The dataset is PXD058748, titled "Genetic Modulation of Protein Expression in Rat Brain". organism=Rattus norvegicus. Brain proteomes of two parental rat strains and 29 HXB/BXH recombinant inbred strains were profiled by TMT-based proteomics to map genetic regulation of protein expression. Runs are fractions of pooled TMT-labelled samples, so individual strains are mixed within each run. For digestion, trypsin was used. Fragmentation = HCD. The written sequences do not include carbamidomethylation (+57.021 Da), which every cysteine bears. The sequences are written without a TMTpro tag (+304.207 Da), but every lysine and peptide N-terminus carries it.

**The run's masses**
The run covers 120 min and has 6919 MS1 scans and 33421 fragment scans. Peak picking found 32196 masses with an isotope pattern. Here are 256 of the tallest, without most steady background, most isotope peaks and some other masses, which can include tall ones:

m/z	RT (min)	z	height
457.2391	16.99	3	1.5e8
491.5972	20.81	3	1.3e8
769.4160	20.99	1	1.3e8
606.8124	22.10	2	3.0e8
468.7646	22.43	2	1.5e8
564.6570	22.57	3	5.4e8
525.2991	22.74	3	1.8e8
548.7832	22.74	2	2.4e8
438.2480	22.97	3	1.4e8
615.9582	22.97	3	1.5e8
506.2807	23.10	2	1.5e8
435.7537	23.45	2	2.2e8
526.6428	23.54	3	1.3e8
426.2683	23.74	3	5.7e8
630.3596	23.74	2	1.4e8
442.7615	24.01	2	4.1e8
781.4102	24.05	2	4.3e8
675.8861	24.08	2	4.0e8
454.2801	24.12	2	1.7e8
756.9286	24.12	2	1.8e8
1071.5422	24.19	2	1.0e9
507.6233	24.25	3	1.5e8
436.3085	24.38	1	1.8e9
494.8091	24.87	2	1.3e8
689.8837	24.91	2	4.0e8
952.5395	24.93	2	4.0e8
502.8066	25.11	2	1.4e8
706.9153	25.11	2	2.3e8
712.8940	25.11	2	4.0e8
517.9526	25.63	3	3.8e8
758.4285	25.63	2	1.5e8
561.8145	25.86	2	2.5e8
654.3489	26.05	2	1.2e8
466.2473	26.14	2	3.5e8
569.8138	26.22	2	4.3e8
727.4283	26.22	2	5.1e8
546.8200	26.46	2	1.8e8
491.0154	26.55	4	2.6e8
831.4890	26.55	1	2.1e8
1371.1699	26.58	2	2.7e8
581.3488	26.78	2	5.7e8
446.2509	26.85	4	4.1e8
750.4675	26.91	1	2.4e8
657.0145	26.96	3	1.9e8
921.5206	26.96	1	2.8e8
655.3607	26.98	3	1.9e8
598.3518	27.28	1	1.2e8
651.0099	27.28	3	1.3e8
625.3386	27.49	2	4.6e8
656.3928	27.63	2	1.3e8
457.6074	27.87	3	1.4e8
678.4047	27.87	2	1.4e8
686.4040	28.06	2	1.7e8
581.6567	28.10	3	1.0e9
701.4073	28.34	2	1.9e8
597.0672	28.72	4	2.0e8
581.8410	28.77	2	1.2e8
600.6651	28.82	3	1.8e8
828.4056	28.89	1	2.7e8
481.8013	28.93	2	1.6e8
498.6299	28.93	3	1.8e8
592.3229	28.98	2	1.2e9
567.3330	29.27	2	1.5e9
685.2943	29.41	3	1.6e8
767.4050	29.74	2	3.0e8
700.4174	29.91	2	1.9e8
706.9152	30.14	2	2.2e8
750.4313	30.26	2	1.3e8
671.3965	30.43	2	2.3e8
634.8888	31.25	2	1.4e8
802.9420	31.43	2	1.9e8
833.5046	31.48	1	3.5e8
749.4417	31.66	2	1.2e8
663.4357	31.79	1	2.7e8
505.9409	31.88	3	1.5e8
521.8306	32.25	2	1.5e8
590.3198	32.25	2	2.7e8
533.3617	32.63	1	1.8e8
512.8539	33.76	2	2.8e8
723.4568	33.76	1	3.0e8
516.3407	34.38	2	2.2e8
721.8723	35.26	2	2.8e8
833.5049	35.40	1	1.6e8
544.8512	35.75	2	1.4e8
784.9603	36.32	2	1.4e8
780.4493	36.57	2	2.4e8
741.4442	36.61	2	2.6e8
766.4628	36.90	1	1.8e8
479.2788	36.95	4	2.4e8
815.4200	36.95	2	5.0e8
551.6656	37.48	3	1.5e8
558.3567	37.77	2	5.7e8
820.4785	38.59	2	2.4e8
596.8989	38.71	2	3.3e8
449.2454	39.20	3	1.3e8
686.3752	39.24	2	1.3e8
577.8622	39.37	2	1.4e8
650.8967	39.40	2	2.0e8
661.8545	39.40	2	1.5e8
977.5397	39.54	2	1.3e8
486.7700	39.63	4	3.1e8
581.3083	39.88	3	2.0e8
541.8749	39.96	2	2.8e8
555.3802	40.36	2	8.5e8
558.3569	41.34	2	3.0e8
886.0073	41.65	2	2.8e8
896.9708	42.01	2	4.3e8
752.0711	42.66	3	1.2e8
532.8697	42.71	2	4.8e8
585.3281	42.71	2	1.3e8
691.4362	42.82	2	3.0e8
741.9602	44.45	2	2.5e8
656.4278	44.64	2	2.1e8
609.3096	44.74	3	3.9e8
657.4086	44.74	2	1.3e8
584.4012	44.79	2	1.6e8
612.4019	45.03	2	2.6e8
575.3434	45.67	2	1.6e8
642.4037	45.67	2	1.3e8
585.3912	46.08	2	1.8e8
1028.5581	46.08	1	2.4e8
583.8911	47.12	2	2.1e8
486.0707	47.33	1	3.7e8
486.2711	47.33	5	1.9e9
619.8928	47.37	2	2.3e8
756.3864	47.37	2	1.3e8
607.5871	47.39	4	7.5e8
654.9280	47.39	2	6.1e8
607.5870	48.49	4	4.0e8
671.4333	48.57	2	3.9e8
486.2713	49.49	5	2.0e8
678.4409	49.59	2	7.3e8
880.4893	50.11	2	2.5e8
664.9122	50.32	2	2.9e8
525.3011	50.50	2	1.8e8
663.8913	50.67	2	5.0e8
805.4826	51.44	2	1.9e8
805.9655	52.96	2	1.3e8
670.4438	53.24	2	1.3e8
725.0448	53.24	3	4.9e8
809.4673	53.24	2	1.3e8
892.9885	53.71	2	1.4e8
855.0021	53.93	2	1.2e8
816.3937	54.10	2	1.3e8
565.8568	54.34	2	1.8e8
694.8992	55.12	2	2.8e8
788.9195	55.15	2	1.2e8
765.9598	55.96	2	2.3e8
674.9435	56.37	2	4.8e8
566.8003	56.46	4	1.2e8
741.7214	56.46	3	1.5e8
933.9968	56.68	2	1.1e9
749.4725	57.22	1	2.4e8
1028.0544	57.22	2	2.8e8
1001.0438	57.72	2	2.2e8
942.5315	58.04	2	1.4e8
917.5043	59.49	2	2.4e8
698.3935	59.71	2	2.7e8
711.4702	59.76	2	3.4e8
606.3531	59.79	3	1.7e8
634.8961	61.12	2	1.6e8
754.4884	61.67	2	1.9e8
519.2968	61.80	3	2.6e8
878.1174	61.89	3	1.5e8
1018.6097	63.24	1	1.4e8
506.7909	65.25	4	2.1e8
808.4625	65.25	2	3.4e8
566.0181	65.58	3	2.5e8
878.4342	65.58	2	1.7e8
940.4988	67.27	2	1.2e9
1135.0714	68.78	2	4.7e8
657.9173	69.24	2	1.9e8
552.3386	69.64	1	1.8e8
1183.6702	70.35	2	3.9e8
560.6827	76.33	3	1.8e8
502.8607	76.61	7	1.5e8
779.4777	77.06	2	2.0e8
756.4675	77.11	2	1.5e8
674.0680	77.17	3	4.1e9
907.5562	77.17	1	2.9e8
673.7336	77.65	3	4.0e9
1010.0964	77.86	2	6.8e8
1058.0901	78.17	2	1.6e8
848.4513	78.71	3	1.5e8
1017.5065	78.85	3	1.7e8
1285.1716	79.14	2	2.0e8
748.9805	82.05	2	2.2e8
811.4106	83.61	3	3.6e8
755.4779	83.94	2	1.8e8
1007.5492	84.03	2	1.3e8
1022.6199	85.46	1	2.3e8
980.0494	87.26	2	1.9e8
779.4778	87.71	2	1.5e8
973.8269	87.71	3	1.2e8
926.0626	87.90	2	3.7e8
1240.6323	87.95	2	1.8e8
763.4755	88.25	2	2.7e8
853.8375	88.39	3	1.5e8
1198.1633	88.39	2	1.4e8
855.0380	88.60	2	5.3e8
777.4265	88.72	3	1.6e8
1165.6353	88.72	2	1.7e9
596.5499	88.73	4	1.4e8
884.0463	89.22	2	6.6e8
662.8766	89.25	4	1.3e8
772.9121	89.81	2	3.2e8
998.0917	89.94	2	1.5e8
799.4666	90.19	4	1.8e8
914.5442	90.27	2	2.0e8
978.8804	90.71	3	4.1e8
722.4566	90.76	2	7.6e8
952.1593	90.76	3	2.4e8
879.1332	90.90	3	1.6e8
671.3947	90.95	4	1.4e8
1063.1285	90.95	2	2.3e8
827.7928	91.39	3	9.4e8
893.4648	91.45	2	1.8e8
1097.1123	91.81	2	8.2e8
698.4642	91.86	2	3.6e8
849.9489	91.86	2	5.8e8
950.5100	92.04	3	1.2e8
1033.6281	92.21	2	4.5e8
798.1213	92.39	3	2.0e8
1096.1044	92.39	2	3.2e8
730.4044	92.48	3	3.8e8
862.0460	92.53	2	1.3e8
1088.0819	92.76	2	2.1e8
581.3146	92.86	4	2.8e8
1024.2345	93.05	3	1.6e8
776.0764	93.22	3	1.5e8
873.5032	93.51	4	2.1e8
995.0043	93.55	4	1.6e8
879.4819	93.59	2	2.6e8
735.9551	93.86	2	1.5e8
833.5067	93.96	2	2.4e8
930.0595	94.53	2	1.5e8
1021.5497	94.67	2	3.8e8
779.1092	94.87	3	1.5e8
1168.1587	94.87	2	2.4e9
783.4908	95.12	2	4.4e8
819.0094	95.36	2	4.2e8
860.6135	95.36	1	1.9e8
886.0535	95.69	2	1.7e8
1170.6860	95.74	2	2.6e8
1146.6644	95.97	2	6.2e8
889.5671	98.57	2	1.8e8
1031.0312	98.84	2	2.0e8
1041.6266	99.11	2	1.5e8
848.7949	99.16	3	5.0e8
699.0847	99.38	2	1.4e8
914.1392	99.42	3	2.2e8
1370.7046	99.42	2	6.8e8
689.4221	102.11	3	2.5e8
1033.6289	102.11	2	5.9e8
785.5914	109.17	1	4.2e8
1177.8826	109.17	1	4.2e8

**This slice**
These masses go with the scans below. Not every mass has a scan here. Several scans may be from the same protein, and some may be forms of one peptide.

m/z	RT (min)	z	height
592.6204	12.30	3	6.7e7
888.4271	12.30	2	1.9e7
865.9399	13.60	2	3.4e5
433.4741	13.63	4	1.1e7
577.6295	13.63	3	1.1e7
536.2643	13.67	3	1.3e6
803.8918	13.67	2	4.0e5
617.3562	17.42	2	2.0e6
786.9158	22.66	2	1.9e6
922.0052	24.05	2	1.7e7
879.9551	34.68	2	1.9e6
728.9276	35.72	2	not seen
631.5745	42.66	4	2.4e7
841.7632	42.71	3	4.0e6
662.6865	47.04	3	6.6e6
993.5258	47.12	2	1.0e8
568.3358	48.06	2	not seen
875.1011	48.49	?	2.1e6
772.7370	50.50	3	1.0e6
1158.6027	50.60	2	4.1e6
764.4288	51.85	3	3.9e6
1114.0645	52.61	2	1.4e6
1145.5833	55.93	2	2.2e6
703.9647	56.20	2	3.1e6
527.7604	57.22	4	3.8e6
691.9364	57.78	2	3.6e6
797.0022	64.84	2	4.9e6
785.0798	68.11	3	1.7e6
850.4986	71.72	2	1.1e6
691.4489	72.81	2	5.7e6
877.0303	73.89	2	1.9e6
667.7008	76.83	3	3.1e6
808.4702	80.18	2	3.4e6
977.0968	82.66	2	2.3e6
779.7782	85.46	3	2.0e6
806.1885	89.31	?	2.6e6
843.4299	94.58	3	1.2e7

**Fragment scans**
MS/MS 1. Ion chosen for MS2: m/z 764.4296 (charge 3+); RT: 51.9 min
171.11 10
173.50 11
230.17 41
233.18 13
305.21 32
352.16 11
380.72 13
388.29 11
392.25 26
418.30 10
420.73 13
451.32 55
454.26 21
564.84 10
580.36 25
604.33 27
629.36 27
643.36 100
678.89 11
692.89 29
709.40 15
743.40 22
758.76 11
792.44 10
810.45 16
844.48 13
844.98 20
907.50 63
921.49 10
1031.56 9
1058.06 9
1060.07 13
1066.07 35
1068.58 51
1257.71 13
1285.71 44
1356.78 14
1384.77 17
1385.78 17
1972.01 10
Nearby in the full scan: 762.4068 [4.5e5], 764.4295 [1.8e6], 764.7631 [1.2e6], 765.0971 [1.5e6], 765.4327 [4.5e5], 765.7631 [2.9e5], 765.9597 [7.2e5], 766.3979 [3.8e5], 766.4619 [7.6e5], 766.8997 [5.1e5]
Proposed peptide: SPDRPLSVEVPTEEK [99%]
From: Pleckstrin and Sec7 domain containing 3 (Psd3, A0A8I5Y8H6)
Marked peaks:
451.32: y1
580.36: y2
709.40: y3
810.45: y4
907.50: y5
454.26: y5++
844.48: y12++
392.25: b1
604.33: b3
380.72: b4++
1285.71: b9
643.36: b9++
1384.77: b10
692.89: b10++
792.44: y4-H2O
743.40: b4-NH3
420.73: b5-NH3++
1257.71: a9
1356.78: a10
758.76: p-NH3+++
305.21: whole tag
844.98: y12++ isotope
1385.78: b10 isotope

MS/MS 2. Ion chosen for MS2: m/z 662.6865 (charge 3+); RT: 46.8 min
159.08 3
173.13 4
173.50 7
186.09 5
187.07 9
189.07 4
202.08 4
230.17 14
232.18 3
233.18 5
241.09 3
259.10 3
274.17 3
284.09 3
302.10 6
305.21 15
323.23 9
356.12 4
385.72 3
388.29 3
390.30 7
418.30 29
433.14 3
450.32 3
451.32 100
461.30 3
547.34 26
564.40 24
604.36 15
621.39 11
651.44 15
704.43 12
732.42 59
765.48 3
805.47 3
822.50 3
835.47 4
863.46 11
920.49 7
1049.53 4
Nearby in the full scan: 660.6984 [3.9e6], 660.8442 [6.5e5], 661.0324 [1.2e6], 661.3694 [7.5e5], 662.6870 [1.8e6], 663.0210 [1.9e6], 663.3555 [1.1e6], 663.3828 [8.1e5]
Proposed peptide: LEGQMGEDGNSIK [99%]
From: Neural cell adhesion molecule 1 (Ncam1, P13596)
Marked peaks:
451.32: y1
564.40: y2
651.44: y3
765.48: y4
822.50: y5
418.30: b1
547.34: b2
604.36: b3
732.42: b4
863.46: b5
920.49: b6
1049.53: b7
805.47: y5-NH3
390.30: a1
704.43: a4
835.47: a5
159.08: int(EG-CO)
186.09: int(GQ)
187.07: int(EG)
189.07: int(MG)
202.08: int(NS)
241.09: int(GNS-H2O)
259.10: int(GNS)
284.09: int(GED-H2O)
302.10: int(GED)
433.14: int(MGED)
305.21: whole tag

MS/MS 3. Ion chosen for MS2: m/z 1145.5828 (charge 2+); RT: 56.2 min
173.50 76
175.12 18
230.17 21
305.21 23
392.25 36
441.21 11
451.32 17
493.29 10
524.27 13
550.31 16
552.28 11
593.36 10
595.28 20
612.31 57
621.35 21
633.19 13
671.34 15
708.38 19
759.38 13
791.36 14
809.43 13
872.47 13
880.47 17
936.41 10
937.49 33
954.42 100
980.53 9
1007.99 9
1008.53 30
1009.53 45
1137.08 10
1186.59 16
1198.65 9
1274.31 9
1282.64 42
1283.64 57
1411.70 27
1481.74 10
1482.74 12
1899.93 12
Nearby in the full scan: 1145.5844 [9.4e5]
Proposed peptide: STGASTAGAPPSELFPGPGER [99%]
From: SRC kinase signaling inhibitor 1 (Srcin1, Q9QXY2)
Marked peaks:
175.12: y1
612.31: y6
759.38: y7
872.47: y8
1282.64: y12
1481.74: y15
392.25: b1
493.29: b2
550.31: b3
621.35: b4
708.38: b5
809.43: b6
880.47: b7
937.49: b8
1008.53: b9
441.21: y4-NH3
595.28: y6-NH3
593.36: a4
980.53: a9
524.27: int(PPSEL)
671.34: int(PPSELF)
305.21: whole tag
1283.64: y12 isotope
1482.74: y15 isotope

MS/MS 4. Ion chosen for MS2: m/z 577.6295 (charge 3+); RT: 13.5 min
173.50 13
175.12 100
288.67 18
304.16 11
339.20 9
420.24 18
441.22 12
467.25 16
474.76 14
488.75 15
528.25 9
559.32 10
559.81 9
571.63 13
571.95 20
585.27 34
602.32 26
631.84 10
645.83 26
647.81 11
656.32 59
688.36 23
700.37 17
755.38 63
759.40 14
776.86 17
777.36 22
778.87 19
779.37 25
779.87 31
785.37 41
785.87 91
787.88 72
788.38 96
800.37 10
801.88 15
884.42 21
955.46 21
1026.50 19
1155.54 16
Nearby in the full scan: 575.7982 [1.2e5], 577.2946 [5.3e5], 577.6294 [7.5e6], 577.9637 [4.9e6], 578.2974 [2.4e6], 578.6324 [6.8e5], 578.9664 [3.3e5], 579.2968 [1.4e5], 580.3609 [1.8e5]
Proposed peptide: DREAAEGLGSHER [99%]
From: Calpain-2 catalytic subunit (Capn2, Q07009)
Marked peaks:
175.12: y1
304.16: y2
441.22: y3
528.25: y4
585.27: y5
755.38: y7
884.42: y8
955.46: y9
1026.50: y10
1155.54: y11
656.32: y12++
420.24: b1
288.67: b2++
488.75: b6++
602.32: b9++
645.83: b10++
647.81: y12-NH3++
559.32: b2-NH3
688.36: b3-NH3
759.40: b4-NH3
571.63: p-H2O+++
571.95: p-NH3+++

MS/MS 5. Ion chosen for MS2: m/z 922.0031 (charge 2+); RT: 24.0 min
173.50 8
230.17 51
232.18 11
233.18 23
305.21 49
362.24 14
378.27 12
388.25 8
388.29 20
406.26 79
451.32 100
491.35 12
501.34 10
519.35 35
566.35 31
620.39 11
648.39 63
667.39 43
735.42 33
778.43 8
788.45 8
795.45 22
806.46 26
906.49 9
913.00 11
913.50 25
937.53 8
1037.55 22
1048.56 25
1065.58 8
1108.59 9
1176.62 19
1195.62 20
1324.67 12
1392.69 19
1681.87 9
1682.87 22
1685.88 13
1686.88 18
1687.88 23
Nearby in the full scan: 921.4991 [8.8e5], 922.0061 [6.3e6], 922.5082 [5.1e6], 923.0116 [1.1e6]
Proposed peptide: TIESANQQTDK [99%]
From: Signal recognition particle subunit SRP72 (rCG_57035, A6JCW4)
Marked peaks:
451.32: y1
566.35: y2
667.39: y3
795.45: y4
1037.55: y6
1108.59: y7
1195.62: y8
1324.67: y9
406.26: b1
519.35: b2
648.39: b3
735.42: b4
806.46: b5
1048.56: b7
1176.62: b8
1392.69: b10
778.43: y4-NH3
906.49: y5-NH3
501.34: b2-H2O
788.45: b5-H2O
378.27: a1
491.35: a2
620.39: a3
913.00: p-H2O++
913.50: p-NH3++
305.21: whole tag

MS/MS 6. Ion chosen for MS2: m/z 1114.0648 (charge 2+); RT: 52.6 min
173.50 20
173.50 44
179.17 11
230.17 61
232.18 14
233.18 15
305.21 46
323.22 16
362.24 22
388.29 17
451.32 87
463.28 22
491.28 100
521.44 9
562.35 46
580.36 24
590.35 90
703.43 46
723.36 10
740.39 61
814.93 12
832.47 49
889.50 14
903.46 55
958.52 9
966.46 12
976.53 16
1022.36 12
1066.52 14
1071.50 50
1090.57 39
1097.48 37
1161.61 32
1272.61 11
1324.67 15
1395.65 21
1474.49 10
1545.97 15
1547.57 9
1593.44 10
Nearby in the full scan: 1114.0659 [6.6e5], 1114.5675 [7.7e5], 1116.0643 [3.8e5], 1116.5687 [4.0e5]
Proposed peptide: GEVLEGSNAYYCEK [99%]
From: ubiquitinyl hydrolase 1 (Usp24, A0A8I6A2B7)
Marked peaks:
451.32: y1
580.36: y2
740.39: y3
903.46: y4
1066.52: y5
1395.65: y9
362.24: b1
491.28: b2
590.35: b3
703.43: b4
832.47: b5
889.50: b6
976.53: b7
1090.57: b8
1161.61: b9
1324.67: b10
723.36: y3-NH3
958.52: b7-H2O
463.28: a2
562.35: a3
305.21: whole tag

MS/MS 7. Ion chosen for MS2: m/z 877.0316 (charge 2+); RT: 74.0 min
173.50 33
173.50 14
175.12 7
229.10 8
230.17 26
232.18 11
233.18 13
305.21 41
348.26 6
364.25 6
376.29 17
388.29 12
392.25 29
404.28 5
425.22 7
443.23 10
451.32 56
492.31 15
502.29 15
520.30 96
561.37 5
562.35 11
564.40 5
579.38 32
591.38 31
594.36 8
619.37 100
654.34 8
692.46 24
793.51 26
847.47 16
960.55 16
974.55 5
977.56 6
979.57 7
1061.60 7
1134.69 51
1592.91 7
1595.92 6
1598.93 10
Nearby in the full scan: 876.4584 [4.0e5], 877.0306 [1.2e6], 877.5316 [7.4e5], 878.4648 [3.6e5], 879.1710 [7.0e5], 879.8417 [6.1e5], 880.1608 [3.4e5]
Proposed peptide: SQVPMITLQK [99%]
From: TNF receptor-associated factor (Traf3, A0A0G2K7X2)
Marked peaks:
451.32: y1
579.38: y2
692.46: y3
793.51: y4
1134.69: y7
392.25: b1
520.30: b2
619.37: b3
847.47: b5
960.55: b6
1061.60: b7
561.37: y2-H2O
562.35: y2-NH3
502.29: b2-H2O
364.25: a1
492.31: a2
591.38: a3
229.10: int(PM)
443.23: int(PMIT)
305.21: whole tag

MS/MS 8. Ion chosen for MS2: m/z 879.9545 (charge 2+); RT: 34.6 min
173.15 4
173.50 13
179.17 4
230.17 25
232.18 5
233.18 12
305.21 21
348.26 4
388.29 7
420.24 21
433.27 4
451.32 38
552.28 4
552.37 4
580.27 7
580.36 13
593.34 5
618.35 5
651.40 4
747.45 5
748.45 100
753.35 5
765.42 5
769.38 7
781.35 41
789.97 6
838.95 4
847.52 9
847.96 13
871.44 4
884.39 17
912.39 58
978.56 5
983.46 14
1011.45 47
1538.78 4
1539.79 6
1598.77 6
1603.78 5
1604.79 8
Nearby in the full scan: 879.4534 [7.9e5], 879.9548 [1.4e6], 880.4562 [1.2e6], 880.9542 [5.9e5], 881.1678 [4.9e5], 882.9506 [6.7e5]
Proposed peptide: DCSNMVPAEK [99%]
From: Acyl-coenzyme A thioesterase 11 (Acot11, F1LX28)
Marked peaks:
451.32: y1
580.36: y2
651.40: y3
748.45: y4
847.52: y5
978.56: y6
420.24: b1
580.27: b2
781.35: b4
912.39: b5
1011.45: b6
552.28: a2
753.35: a4
884.39: a5
983.46: a6
871.44: p-NH3++
305.21: whole tag

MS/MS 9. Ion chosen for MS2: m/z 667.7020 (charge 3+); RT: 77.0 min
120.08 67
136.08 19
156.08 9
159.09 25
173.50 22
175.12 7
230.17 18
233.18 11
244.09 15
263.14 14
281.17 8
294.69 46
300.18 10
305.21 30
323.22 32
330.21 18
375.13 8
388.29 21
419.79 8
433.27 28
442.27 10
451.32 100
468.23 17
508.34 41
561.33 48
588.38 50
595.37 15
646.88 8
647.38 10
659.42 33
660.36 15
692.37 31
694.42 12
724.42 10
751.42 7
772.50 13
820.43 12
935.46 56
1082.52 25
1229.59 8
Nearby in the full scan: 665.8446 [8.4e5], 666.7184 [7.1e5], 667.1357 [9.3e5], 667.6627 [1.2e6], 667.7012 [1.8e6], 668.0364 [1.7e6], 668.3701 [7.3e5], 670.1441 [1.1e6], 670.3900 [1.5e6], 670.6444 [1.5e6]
Proposed peptide: QQMQDFFLAHK [99%]
From: Arsenite-resistance protein 2 (Srrt, A0A8I6AM26)
Marked peaks:
451.32: y1
588.38: y2
294.69: y2++
659.42: y3
330.21: y3++
772.50: y4
433.27: b1
561.33: b2
692.37: b3
820.43: b4
935.46: b5
1082.52: b6
1229.59: b7
244.09: int(QD)
375.13: int(MQD)
120.08: imm F
305.21: whole tag

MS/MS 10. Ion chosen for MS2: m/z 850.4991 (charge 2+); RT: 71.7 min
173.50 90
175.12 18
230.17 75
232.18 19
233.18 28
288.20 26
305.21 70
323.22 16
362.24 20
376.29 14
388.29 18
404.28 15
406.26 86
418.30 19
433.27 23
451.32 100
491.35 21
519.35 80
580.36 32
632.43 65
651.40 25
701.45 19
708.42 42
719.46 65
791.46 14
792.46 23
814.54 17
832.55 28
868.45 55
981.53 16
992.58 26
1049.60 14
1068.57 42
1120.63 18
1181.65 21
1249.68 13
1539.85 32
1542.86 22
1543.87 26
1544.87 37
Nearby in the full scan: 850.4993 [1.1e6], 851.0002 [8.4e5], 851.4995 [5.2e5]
Proposed peptide: TLLSLCGAEK [99%]
From: ubiquitinyl hydrolase 1 (Usp24, A0A8I6A2B7)
Marked peaks:
451.32: y1
580.36: y2
651.40: y3
708.42: y4
868.45: y5
981.53: y6
1068.57: y7
1181.65: y8
406.26: b1
519.35: b2
632.43: b3
719.46: b4
832.55: b5
992.58: b6
1049.60: b7
1120.63: b8
1249.68: b9
701.45: b4-H2O
814.54: b5-H2O
491.35: a2
305.21: whole tag

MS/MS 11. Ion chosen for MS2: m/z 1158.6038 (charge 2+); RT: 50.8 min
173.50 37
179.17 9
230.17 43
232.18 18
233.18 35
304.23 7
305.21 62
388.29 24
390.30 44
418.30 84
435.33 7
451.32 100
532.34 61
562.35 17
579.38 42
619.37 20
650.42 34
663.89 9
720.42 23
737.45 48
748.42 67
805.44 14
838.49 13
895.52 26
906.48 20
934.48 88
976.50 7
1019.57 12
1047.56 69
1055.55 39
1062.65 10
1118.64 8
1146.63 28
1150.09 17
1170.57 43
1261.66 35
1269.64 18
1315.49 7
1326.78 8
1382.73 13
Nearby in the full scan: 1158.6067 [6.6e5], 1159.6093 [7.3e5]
Proposed peptide: LNSEGELVDCGTSAQK [99%]
From: Sepiapterin reductase (Spr, P18297)
Marked peaks:
451.32: y1
579.38: y2
650.42: y3
737.45: y4
838.49: y5
895.52: y6
1055.55: y7
1170.57: y8
1269.64: y9
1382.73: y10
418.30: b1
532.34: b2
619.37: b3
748.42: b4
805.44: b5
934.48: b6
1047.56: b7
1146.63: b8
1261.66: b9
562.35: y2-NH3
720.42: y4-NH3
390.30: a1
906.48: a6
1019.57: a7
1118.64: a8
1150.09: p-NH3++
305.21: whole tag

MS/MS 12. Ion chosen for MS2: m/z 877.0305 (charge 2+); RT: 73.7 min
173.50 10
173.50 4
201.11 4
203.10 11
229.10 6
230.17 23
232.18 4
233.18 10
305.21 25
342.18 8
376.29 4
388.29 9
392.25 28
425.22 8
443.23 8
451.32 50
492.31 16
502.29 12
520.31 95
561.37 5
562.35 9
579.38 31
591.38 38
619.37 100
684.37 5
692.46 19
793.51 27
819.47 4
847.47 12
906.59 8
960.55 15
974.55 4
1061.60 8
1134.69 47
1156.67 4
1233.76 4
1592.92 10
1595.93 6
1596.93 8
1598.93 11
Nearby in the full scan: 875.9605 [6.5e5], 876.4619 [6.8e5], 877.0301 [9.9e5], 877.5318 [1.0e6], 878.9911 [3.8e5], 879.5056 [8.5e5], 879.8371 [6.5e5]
The same precursor as scan 7 and at about the same time. The peaks in common include scan 7's b5, b6, b7, y1, y2, y3, y4 and y7.
Proposed peptide: SQVPMITLQK [99%]
From: TNF receptor-associated factor (Traf3, A0A0G2K7X2)
Marked peaks:
451.32: y1
579.38: y2
692.46: y3
793.51: y4
906.59: y5
1134.69: y7
1233.76: y8
392.25: b1
520.31: b2
619.37: b3
847.47: b5
960.55: b6
1061.60: b7
561.37: y2-H2O
562.35: y2-NH3
502.29: b2-H2O
1156.67: b8-H2O
492.31: a2
591.38: a3
819.47: a5
201.11: int(PM-CO)
229.10: int(PM)
342.18: int(PMI)
443.23: int(PMIT)
684.37: int(PMITLQ)
305.21: whole tag

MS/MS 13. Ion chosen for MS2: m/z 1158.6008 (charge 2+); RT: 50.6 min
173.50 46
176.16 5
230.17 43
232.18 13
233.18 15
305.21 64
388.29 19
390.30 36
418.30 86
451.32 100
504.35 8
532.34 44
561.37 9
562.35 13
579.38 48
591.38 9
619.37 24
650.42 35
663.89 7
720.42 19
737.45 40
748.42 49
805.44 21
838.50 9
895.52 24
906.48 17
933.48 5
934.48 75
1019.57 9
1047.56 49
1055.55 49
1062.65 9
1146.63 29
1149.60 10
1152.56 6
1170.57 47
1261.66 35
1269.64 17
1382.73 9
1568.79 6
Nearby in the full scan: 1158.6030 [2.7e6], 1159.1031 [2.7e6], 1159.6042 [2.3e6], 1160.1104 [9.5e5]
Same precursor as scan 11 and at about the same time. The peaks in common include scan 11's y3, y4, y5, y6, y7, y8, y9 and y10.
Proposed peptide: LNSEGELVDCGTSAQK [99%]
From: Sepiapterin reductase (Spr, P18297)
Marked peaks:
451.32: y1
579.38: y2
650.42: y3
737.45: y4
838.50: y5
895.52: y6
1055.55: y7
1170.57: y8
1269.64: y9
1382.73: y10
1568.79: y12
418.30: b1
532.34: b2
619.37: b3
748.42: b4
805.44: b5
934.48: b6
1047.56: b7
1146.63: b8
1261.66: b9
561.37: y2-H2O
562.35: y2-NH3
720.42: y4-NH3
1152.56: y8-H2O
390.30: a1
504.35: a2
591.38: a3
906.48: a6
1019.57: a7
1149.60: p-H2O++
305.21: whole tag

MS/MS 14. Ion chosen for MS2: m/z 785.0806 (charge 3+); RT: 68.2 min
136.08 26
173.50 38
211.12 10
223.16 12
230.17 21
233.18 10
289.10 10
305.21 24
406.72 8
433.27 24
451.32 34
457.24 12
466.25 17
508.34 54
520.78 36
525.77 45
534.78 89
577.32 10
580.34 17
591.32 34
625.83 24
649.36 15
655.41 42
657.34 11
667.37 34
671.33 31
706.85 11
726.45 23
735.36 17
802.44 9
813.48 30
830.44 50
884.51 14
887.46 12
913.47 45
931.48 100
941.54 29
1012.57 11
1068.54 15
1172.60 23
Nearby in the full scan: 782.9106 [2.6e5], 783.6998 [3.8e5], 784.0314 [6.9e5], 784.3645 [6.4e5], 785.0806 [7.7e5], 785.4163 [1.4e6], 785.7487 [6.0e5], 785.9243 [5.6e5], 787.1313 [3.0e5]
Proposed peptide: QFSYTHICAGASAFGK [99%]
From: Electron transfer flavoprotein subunit alpha, mitochondrial (Etfa, P13803)
Marked peaks:
451.32: y1
508.34: y2
655.41: y3
726.45: y4
813.48: y5
884.51: y6
941.54: y7
1012.57: y8
1172.60: y9
887.46: y14++
433.27: b1
580.34: b2
667.37: b3
830.44: b4
931.48: b5
1068.54: b6
534.78: b6++
591.32: b7++
671.33: b8++
706.85: b9++
735.36: b10++
649.36: b3-H2O
913.47: b5-H2O
525.77: b6-H2O++
802.44: a4
289.10: int(CAG)
136.08: imm Y
305.21: whole tag

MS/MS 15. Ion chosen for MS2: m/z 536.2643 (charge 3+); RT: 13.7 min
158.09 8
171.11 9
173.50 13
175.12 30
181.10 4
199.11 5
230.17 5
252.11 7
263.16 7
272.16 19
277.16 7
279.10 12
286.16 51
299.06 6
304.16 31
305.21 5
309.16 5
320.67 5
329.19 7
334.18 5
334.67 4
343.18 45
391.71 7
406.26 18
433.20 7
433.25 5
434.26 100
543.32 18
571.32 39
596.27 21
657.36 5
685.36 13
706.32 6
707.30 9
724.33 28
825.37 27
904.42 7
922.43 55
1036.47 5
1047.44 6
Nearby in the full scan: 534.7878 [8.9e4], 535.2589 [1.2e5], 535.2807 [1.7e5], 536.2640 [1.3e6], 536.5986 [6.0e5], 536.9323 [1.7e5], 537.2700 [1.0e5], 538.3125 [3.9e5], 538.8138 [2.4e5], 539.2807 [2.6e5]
Proposed peptide: EHNPTQYEER [99%]
From: Integrin-linked kinase-associated serine/threonine phosphatase 2C (Ilkap, Q9Z1Z6)
Marked peaks:
175.12: y1
304.16: y2
433.20: y3
596.27: y4
724.33: y5
825.37: y6
922.43: y7
1036.47: y8
434.26: b1
571.32: b2
286.16: b2++
685.36: b3
343.18: b3++
391.71: b4++
158.09: y1-NH3
706.32: y5-H2O
707.30: y5-NH3
904.42: y7-H2O
277.16: b2-H2O++
334.18: b3-H2O++
334.67: b3-NH3++
406.26: a1
543.32: a2
657.36: a3
171.11: int(PT-CO)
181.10: int(PT-H2O)
199.11: int(PT)
252.11: int(HN)
305.21: whole tag

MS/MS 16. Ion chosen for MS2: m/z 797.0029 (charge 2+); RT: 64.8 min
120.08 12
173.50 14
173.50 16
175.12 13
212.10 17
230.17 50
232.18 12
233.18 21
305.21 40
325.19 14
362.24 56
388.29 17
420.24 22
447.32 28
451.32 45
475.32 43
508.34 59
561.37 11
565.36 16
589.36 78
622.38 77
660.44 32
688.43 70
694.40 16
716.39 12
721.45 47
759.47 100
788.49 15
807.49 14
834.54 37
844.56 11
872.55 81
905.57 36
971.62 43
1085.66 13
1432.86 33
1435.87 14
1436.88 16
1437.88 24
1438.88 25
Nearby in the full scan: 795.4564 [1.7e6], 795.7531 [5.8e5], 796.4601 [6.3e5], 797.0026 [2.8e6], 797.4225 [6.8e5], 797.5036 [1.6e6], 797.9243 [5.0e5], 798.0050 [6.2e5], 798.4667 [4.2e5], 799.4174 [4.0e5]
Proposed peptide: GINVALVNGK [99%]
From: Protein FAM3C (Fam3c, Q810F4)
Marked peaks:
451.32: y1
508.34: y2
622.38: y3
721.45: y4
834.54: y5
905.57: y6
362.24: b1
475.32: b2
589.36: b3
688.43: b4
759.47: b5
872.55: b6
971.62: b7
1085.66: b8
447.32: a2
561.37: a3
660.44: a4
844.56: a6
788.49: p-NH3++
305.21: whole tag

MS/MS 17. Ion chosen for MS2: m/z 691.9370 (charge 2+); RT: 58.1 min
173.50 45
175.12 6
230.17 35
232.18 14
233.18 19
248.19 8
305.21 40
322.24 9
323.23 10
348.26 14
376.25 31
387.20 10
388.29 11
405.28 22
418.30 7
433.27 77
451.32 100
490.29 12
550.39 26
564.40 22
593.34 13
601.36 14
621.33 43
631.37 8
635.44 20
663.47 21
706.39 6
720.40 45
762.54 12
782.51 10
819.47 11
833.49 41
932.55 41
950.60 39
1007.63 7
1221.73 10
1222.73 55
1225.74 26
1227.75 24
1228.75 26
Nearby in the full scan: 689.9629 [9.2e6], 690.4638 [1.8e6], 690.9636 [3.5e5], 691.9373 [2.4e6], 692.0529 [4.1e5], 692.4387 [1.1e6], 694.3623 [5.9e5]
Proposed peptide: AGGMVLVK [99%]
From: SRC kinase signaling inhibitor 1 (Srcin1, Q9QXY2)
Marked peaks:
451.32: y1
550.39: y2
663.47: y3
762.54: y4
950.60: y6
1007.63: y7
376.25: b1
433.27: b2
490.29: b3
621.33: b4
720.40: b5
833.49: b6
932.55: b7
348.26: a1
405.28: a2
593.34: a4
305.21: whole tag

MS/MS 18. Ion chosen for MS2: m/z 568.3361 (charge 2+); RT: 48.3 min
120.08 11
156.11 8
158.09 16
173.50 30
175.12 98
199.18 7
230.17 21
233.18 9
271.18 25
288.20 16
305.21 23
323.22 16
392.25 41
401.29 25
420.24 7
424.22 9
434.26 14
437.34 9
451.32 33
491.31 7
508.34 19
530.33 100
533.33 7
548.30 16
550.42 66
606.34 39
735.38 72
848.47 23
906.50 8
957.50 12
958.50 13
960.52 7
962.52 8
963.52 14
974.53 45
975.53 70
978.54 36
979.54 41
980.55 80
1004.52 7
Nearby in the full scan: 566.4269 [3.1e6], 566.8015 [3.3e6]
Proposed peptide: SVDEILR [99%]
From: Peroxiredoxin-1 (Prdx1, Q63716)
Marked peaks:
175.12: y1
288.20: y2
401.29: y3
530.33: y4
392.25: b1
491.31: b2
606.34: b3
735.38: b4
848.47: b5
158.09: y1-NH3
271.18: y2-NH3
305.21: whole tag

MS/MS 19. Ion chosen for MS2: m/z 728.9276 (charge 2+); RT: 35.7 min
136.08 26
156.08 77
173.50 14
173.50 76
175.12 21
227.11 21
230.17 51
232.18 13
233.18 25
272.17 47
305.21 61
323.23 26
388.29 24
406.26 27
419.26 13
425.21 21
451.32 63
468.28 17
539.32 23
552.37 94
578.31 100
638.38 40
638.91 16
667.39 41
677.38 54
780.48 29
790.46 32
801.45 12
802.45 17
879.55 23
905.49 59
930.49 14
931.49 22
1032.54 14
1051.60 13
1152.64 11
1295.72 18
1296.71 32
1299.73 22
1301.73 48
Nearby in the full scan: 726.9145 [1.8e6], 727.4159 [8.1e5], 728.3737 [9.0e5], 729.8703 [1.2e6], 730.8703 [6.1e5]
Proposed peptide: TGDVIDTK [99%]
From: Protein FAM3C (Fam3c, Q810F4)
Marked peaks:
451.32: y1
552.37: y2
667.39: y3
780.48: y4
879.55: y5
1051.60: y7
406.26: b1
578.31: b3
677.38: b4
790.46: b5
905.49: b6
305.21: whole tag

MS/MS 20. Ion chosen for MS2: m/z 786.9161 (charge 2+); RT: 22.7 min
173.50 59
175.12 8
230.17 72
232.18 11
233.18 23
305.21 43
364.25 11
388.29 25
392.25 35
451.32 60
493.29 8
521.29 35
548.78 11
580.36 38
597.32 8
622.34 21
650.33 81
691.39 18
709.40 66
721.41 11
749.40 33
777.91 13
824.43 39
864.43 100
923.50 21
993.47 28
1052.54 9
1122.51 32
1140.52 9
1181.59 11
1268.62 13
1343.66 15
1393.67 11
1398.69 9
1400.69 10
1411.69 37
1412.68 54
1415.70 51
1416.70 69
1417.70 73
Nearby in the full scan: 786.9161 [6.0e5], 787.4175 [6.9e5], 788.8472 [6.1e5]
Proposed peptide: SEEVDEEK [99%]
From: Tyrosine-protein kinase BAZ1B (Baz1b, A6J0E2)
Marked peaks:
451.32: y1
580.36: y2
709.40: y3
824.43: y4
923.50: y5
1052.54: y6
1181.59: y7
392.25: b1
521.29: b2
650.33: b3
749.40: b4
864.43: b5
993.47: b6
1122.51: b7
691.39: y3-H2O
364.25: a1
493.29: a2
622.34: a3
721.41: a4
777.91: p-H2O++
305.21: whole tag

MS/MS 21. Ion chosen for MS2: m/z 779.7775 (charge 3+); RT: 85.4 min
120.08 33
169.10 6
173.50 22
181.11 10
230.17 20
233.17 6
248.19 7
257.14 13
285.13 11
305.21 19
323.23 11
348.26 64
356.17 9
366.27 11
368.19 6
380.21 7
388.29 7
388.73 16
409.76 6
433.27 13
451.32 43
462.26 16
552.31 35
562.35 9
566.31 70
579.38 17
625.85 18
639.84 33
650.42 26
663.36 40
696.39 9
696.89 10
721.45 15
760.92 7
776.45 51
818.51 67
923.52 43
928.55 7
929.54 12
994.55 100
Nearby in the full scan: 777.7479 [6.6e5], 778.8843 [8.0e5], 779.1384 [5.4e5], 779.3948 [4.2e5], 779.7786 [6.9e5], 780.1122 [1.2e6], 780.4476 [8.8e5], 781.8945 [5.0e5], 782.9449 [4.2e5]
Proposed peptide: QTELFAHFIQPAAQK [99%]
From: SWI/SNF related, matrix associated, actin dependent regulator of chromatin, subfamily a, member 5 (Smarca5, A0A8I5ZQQ5)
Marked peaks:
451.32: y1
579.38: y2
650.42: y3
721.45: y4
818.51: y5
409.76: y5++
433.27: b1
663.36: b3
776.45: b4
923.52: b5
994.55: b6
566.31: b7++
639.84: b8++
696.39: b9++
562.35: y2-NH3
929.54: y6-NH3
169.10: int(PA)
257.14: int(HF-CO)
285.13: int(HF)
356.17: int(FAH)
368.19: int(QPAA)
120.08: imm F
305.21: whole tag
696.89: b9++ isotope

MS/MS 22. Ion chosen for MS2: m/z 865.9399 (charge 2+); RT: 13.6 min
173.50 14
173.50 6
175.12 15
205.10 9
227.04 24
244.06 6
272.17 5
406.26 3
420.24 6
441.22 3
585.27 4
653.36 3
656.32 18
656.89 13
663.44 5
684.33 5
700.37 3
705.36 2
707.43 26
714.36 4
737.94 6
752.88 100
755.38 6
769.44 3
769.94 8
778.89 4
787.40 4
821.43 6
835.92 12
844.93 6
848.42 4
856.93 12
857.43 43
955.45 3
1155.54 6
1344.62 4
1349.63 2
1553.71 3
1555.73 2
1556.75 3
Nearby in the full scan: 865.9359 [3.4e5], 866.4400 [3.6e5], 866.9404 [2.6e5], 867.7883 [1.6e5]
The same neutral mass as scan 4, in a different charge state and at about the same time. Recurring here: scan 4's b1, y1, y3, y5, y7, y9, y11 and y12++.
Proposed peptide: DREAAEGLGSHER [99%]
From: Calpain-2 catalytic subunit (Capn2, Q07009)
Marked peaks:
175.12: y1
441.22: y3
585.27: y5
755.38: y7
955.45: y9
1155.54: y11
656.32: y12++
420.24: b1
714.36: b11++
1556.75: b12
778.89: b12++
705.36: b11-H2O++
856.93: p-H2O++
857.43: p-NH3++

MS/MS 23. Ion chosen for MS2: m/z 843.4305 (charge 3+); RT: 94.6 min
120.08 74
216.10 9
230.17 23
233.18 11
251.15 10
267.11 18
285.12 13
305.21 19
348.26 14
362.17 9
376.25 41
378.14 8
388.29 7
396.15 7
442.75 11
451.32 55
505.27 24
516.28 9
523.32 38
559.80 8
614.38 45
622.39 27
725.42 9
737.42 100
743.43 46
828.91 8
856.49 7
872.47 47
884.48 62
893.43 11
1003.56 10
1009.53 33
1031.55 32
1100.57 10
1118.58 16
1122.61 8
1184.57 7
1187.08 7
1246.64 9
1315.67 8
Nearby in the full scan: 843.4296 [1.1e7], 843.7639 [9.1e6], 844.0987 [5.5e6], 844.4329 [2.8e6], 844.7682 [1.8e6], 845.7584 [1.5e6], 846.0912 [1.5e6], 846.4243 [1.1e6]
Proposed peptide: AFVDFFSQCLHEEYK [99%]
From: Very-long-chain 3-oxoacyl-CoA reductase (Hsd17b12, Q6P7R8)
Marked peaks:
451.32: y1
614.38: y2
743.43: y3
872.47: y4
1009.53: y5
505.27: y5++
1122.61: y6
376.25: b1
523.32: b2
622.39: b3
737.42: b4
884.48: b5
1031.55: b6
1118.58: b7
1246.64: b8
828.91: b11++
893.43: b12++
725.42: y3-H2O
1100.57: b7-H2O
348.26: a1
856.49: a5
1003.56: a6
216.10: int(SQ)
251.15: int(LH)
267.11: int(HE)
362.17: int(FVD)
378.14: int(HEE-H2O)
396.15: int(HEE)
120.08: imm F
305.21: whole tag

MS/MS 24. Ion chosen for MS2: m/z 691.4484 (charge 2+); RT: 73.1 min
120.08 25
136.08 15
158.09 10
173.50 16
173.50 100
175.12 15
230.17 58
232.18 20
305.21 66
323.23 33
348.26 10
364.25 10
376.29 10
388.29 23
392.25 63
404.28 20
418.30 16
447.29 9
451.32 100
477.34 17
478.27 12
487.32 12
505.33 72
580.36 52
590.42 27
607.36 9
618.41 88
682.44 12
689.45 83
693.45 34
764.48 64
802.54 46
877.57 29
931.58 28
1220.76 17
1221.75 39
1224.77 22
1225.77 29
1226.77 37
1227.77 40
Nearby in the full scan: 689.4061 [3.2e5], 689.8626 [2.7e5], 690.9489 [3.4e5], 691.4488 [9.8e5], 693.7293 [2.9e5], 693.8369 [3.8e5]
Proposed peptide: SLLALEK [90%]; SILALEK [10%]
The sequence fits with Ile and with Leu.
From: Disheveled-associated activator of morphogenesis 1 (Daam1, A0A8I6GM04)
Marked peaks (top candidate):
451.32: y1
580.36: y2
693.45: y3
764.48: y4
877.57: y5
392.25: b1
505.33: b2
618.41: b3
689.45: b4
802.54: b5
931.58: b6
487.32: b2-H2O
364.25: a1
477.34: a2
590.42: a3
682.44: p-H2O++
305.21: whole tag

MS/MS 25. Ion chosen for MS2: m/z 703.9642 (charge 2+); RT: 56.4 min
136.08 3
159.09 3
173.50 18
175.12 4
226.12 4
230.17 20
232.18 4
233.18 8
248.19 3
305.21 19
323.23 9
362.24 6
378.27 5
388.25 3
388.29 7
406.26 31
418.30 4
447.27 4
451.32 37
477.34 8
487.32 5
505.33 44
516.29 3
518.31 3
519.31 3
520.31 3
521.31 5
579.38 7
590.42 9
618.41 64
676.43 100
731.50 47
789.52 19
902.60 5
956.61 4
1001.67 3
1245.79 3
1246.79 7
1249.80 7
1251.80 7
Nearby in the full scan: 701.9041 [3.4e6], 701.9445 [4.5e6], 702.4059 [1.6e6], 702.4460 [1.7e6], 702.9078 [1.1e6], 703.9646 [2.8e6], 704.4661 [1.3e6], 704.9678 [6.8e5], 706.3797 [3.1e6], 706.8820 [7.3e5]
Proposed peptide: TVILPQK [90%]; TVLIPQK [10%]
The sequence fits with Ile and with Leu.
From: Reelin (Reln, P58751)
Marked peaks (top candidate):
451.32: y1
579.38: y2
676.43: y3
789.52: y4
902.60: y5
1001.67: y6
406.26: b1
505.33: b2
618.41: b3
731.50: b4
956.61: b6
487.32: b2-H2O
378.27: a1
477.34: a2
590.42: a3
226.12: int(PQ)
305.21: whole tag

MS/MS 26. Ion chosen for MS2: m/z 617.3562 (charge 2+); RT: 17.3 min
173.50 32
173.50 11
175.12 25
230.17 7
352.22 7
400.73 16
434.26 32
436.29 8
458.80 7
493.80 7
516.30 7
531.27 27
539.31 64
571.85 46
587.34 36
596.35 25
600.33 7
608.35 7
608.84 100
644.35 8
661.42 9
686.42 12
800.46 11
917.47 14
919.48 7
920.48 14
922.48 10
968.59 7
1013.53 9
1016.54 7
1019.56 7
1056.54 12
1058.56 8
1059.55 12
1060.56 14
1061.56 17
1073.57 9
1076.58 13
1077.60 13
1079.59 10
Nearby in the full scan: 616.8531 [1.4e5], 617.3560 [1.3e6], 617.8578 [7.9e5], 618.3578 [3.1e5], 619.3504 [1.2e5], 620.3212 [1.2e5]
Proposed peptide: EIRPVCR [70%]; something unlisted [30%]
From: ATP-dependent RNA helicase DDX39A (Ddx39a, Q5U216) (or a close relative), if the peptide is right
Marked peaks:
175.12: y1
531.27: y4
800.46: y6
400.73: y6++
434.26: b1
686.42: b3-NH3
608.35: p-H2O++
608.84: p-NH3++

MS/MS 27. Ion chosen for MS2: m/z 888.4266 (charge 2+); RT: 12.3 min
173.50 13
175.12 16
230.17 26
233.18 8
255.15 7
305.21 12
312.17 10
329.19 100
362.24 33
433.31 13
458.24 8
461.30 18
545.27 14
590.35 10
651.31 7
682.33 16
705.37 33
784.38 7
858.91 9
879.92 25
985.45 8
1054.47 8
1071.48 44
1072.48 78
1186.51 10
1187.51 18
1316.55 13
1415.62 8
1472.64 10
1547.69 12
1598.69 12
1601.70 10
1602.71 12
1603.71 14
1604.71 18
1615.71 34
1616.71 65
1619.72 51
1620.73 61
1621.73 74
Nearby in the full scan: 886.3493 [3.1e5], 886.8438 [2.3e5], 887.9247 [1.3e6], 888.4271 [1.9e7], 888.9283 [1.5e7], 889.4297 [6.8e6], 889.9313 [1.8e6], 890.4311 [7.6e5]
Proposed peptide: GVEDSSNTHSEGPR [99%]
From: Proline-rich transmembrane protein 2 (Prrt2, D3ZFB6)
Marked peaks:
175.12: y1
329.19: y3
458.24: y4
545.27: y5
682.33: y6
1071.48: y10
1186.51: y11
362.24: b1
461.30: b2
590.35: b3
705.37: b4
255.15: y2-NH3
312.17: y3-NH3
433.31: a2
879.92: p-NH3++
305.21: whole tag

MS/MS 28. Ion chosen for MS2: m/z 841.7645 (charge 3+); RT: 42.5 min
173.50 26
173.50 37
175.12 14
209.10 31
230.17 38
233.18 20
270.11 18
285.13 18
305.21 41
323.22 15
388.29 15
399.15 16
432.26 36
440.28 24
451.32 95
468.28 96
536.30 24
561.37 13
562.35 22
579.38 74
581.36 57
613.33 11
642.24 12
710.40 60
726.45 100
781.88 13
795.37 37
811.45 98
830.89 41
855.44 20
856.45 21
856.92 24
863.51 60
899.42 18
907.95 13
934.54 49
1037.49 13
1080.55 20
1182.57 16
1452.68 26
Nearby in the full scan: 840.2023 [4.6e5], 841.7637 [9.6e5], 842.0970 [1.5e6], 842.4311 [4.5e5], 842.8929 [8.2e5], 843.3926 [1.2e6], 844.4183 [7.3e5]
Proposed peptide: YLETPGDENEHAHFQK [99%]
From: Amyloid-beta precursor protein (App, P08592)
Marked peaks:
451.32: y1
579.38: y2
726.45: y3
863.51: y4
432.26: y4++
934.54: y5
536.30: y6++
856.92: y12++
468.28: b1
581.36: b2
710.40: b3
811.45: b4
1080.55: b7
1452.68: b10
795.37: b11++
830.89: b12++
899.42: b13++
561.37: y2-H2O
562.35: y2-NH3
440.28: a1
209.10: int(HA)
270.11: int(PGD)
285.13: int(HF)
399.15: int(PGDE)
642.24: int(PGDENE)
305.21: whole tag

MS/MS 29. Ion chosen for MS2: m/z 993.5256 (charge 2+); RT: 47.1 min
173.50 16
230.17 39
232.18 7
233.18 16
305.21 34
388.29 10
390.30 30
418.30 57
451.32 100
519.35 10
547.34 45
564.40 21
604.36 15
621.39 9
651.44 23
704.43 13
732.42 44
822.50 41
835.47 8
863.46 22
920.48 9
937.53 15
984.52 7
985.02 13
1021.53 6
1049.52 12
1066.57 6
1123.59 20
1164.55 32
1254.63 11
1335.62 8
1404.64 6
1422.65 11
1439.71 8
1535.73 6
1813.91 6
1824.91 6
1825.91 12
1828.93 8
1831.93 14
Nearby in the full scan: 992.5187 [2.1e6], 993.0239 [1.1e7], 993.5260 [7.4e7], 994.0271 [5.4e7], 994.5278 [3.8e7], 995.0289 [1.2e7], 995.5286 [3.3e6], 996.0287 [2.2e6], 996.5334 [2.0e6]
Same neutral mass as scan 2, in a different charge state and at about the same time. Recurring here: that scan's b4, b5, b6, b7, y1, y2, y3 and y5.
Proposed peptide: LEGQMGEDGNSIK [99%]
From: Neural cell adhesion molecule 1 (Ncam1, P13596)
Marked peaks:
451.32: y1
564.40: y2
651.44: y3
822.50: y5
937.53: y6
1066.57: y7
1123.59: y8
1254.63: y9
1439.71: y11
418.30: b1
547.34: b2
604.36: b3
732.42: b4
863.46: b5
920.48: b6
1049.52: b7
1164.55: b8
1335.62: b10
1422.65: b11
1535.73: b12
1404.64: b11-H2O
390.30: a1
519.35: a2
704.43: a4
835.47: a5
1021.53: a7
984.52: p-H2O++
985.02: p-NH3++
305.21: whole tag

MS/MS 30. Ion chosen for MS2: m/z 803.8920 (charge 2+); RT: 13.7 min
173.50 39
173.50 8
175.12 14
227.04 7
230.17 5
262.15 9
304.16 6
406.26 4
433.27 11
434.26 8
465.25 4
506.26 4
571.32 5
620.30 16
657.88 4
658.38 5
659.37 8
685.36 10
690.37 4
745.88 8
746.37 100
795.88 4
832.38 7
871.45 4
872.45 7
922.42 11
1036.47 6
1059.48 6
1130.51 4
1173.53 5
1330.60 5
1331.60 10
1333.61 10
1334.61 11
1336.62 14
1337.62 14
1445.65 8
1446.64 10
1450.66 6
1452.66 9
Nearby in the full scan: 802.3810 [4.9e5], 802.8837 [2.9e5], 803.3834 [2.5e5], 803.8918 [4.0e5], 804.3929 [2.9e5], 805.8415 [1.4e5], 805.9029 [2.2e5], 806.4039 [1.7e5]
The same neutral mass as scan 15, in a different charge state and at about the same time. The peaks in common include scan 15's b1, b2, b3, y1, y2, y7 and y8.
Proposed peptide: EHNPTQYEER [99%]
From: Integrin-linked kinase-associated serine/threonine phosphatase 2C (Ilkap, Q9Z1Z6)
Marked peaks:
175.12: y1
304.16: y2
922.42: y7
1036.47: y8
1173.53: y9
434.26: b1
571.32: b2
685.36: b3
506.26: b6++
406.26: a1

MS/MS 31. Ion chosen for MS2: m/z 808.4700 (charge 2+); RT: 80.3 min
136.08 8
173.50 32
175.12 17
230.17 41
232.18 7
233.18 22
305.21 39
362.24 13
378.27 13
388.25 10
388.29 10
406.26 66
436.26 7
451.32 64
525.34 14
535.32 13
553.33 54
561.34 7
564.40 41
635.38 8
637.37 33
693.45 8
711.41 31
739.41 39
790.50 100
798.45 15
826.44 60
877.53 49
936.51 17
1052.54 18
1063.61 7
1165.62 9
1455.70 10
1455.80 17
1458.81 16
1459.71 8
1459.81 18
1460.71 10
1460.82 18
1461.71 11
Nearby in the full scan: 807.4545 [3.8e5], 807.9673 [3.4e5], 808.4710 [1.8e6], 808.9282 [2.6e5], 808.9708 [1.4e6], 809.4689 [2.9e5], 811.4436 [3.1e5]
Proposed peptide: TFWSPELK [99%]
From: ERC protein 2 (Erc2, Q8K3M6) (or a close relative)
Marked peaks:
451.32: y1
564.40: y2
693.45: y3
790.50: y4
877.53: y5
1063.61: y6
406.26: b1
553.33: b2
739.41: b3
826.44: b4
1052.54: b6
1165.62: b7
535.32: b2-H2O
378.27: a1
525.34: a2
711.41: a3
798.45: a4
305.21: whole tag

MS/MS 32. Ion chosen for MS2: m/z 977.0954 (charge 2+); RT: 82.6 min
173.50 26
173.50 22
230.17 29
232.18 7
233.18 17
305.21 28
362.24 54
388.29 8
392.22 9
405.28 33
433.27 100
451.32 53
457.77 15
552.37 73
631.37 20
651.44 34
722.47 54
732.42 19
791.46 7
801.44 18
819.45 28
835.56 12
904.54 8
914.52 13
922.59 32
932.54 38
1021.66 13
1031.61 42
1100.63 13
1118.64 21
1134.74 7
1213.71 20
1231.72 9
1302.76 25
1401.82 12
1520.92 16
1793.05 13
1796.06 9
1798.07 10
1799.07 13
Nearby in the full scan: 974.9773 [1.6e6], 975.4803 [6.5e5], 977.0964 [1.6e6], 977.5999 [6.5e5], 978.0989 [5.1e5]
Proposed peptide: GAPTTSLVSIAVTK [99%]
From: Alpha-aminoadipic semialdehyde dehydrogenase (Aldh7a1, Q64057)
Marked peaks:
451.32: y1
552.37: y2
651.44: y3
722.47: y4
835.56: y5
922.59: y6
1021.66: y7
1134.74: y8
1520.92: y12
362.24: b1
433.27: b2
631.37: b4
732.42: b5
819.45: b6
932.54: b7
1031.61: b8
1118.64: b9
1231.72: b10
1302.76: b11
1401.82: b12
801.44: b6-H2O
914.52: b7-H2O
1100.63: b9-H2O
1213.71: b10-H2O
405.28: a2
791.46: a6
904.54: a7
305.21: whole tag

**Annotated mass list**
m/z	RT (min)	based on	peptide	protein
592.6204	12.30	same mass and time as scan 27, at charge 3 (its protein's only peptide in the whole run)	GVEDSSNTHSEGPR	Prrt2 (rests on one peptide)
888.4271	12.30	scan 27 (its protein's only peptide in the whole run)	GVEDSSNTHSEGPR	Prrt2 (rests on one peptide)
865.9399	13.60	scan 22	DREAAEGLGSHER	Capn2
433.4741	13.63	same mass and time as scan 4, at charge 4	DREAAEGLGSHER	Capn2
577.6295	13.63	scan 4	DREAAEGLGSHER	Capn2
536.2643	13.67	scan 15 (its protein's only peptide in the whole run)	EHNPTQYEER	Ilkap (rests on one peptide)
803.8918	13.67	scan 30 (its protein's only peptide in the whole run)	EHNPTQYEER	Ilkap (rests on one peptide)
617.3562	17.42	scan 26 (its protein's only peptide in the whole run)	EIRPVCR (uncertain)	Ddx39a (or a close relative), if the peptide is right (rests on one peptide)
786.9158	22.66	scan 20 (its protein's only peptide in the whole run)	SEEVDEEK	Baz1b (rests on one peptide)
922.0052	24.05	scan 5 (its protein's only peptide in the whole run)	TIESANQQTDK	Signal recognition particle subunit SRP72 (A6JCW4) (rests on one peptide)
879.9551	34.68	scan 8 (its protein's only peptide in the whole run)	DCSNMVPAEK	Acot11 (rests on one peptide)
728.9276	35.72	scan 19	TGDVIDTK	Fam3c
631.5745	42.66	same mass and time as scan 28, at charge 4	YLETPGDENEHAHFQK	App
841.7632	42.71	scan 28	YLETPGDENEHAHFQK	App
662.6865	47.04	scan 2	LEGQMGEDGNSIK	Ncam1
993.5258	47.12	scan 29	LEGQMGEDGNSIK	Ncam1
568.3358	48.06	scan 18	SVDEILR	Prdx1
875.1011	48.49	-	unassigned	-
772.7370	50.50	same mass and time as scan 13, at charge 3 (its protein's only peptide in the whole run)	LNSEGELVDCGTSAQK	Spr (rests on one peptide)
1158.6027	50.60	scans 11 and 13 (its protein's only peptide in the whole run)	LNSEGELVDCGTSAQK	Spr (rests on one peptide)
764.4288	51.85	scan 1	SPDRPLSVEVPTEEK	Psd3
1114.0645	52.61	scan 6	GEVLEGSNAYYCEK	Usp24
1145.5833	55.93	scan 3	STGASTAGAPPSELFPGPGER	Srcin1
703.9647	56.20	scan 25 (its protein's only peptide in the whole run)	TVILPQK	Reln (rests on one peptide)
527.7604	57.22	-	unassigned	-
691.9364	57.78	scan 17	AGGMVLVK	Srcin1
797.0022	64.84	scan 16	GINVALVNGK	Fam3c
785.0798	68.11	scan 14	QFSYTHICAGASAFGK	Etfa
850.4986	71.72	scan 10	TLLSLCGAEK	Usp24
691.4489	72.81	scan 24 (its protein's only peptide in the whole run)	SLLALEK	Daam1 (rests on one peptide)
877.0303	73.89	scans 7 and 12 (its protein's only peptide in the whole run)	SQVPMITLQK	Traf3 (rests on one peptide)
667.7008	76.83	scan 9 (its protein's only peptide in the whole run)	QQMQDFFLAHK	Srrt (rests on one peptide)
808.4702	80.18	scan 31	TFWSPELK	Erc2 (or a close relative)
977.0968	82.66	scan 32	GAPTTSLVSIAVTK	Aldh7a1
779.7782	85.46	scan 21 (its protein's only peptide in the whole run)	QTELFAHFIQPAAQK	Smarca5 (rests on one peptide)
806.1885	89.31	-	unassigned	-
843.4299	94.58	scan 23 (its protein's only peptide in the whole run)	AFVDFFSQCLHEEYK	Hsd17b12 (rests on one peptide)

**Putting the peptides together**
- Scans 3 and 17: 2 peptides of SRC kinase signaling inhibitor 1 (Srcin1, Q9QXY2). These scans cover residues 419-426 and 563-583 of its 1197 residues.
- Scans 6 and 10: 2 peptides of ubiquitinyl hydrolase 1 (Usp24, A0A8I6A2B7). These scans cover residues 1592-1601 and 1865-1878 of its 2637 residues.
- Scans 16 and 19: 2 peptides of Protein FAM3C (Fam3c, Q810F4). These scans cover residues 103-120 of its 227 residues.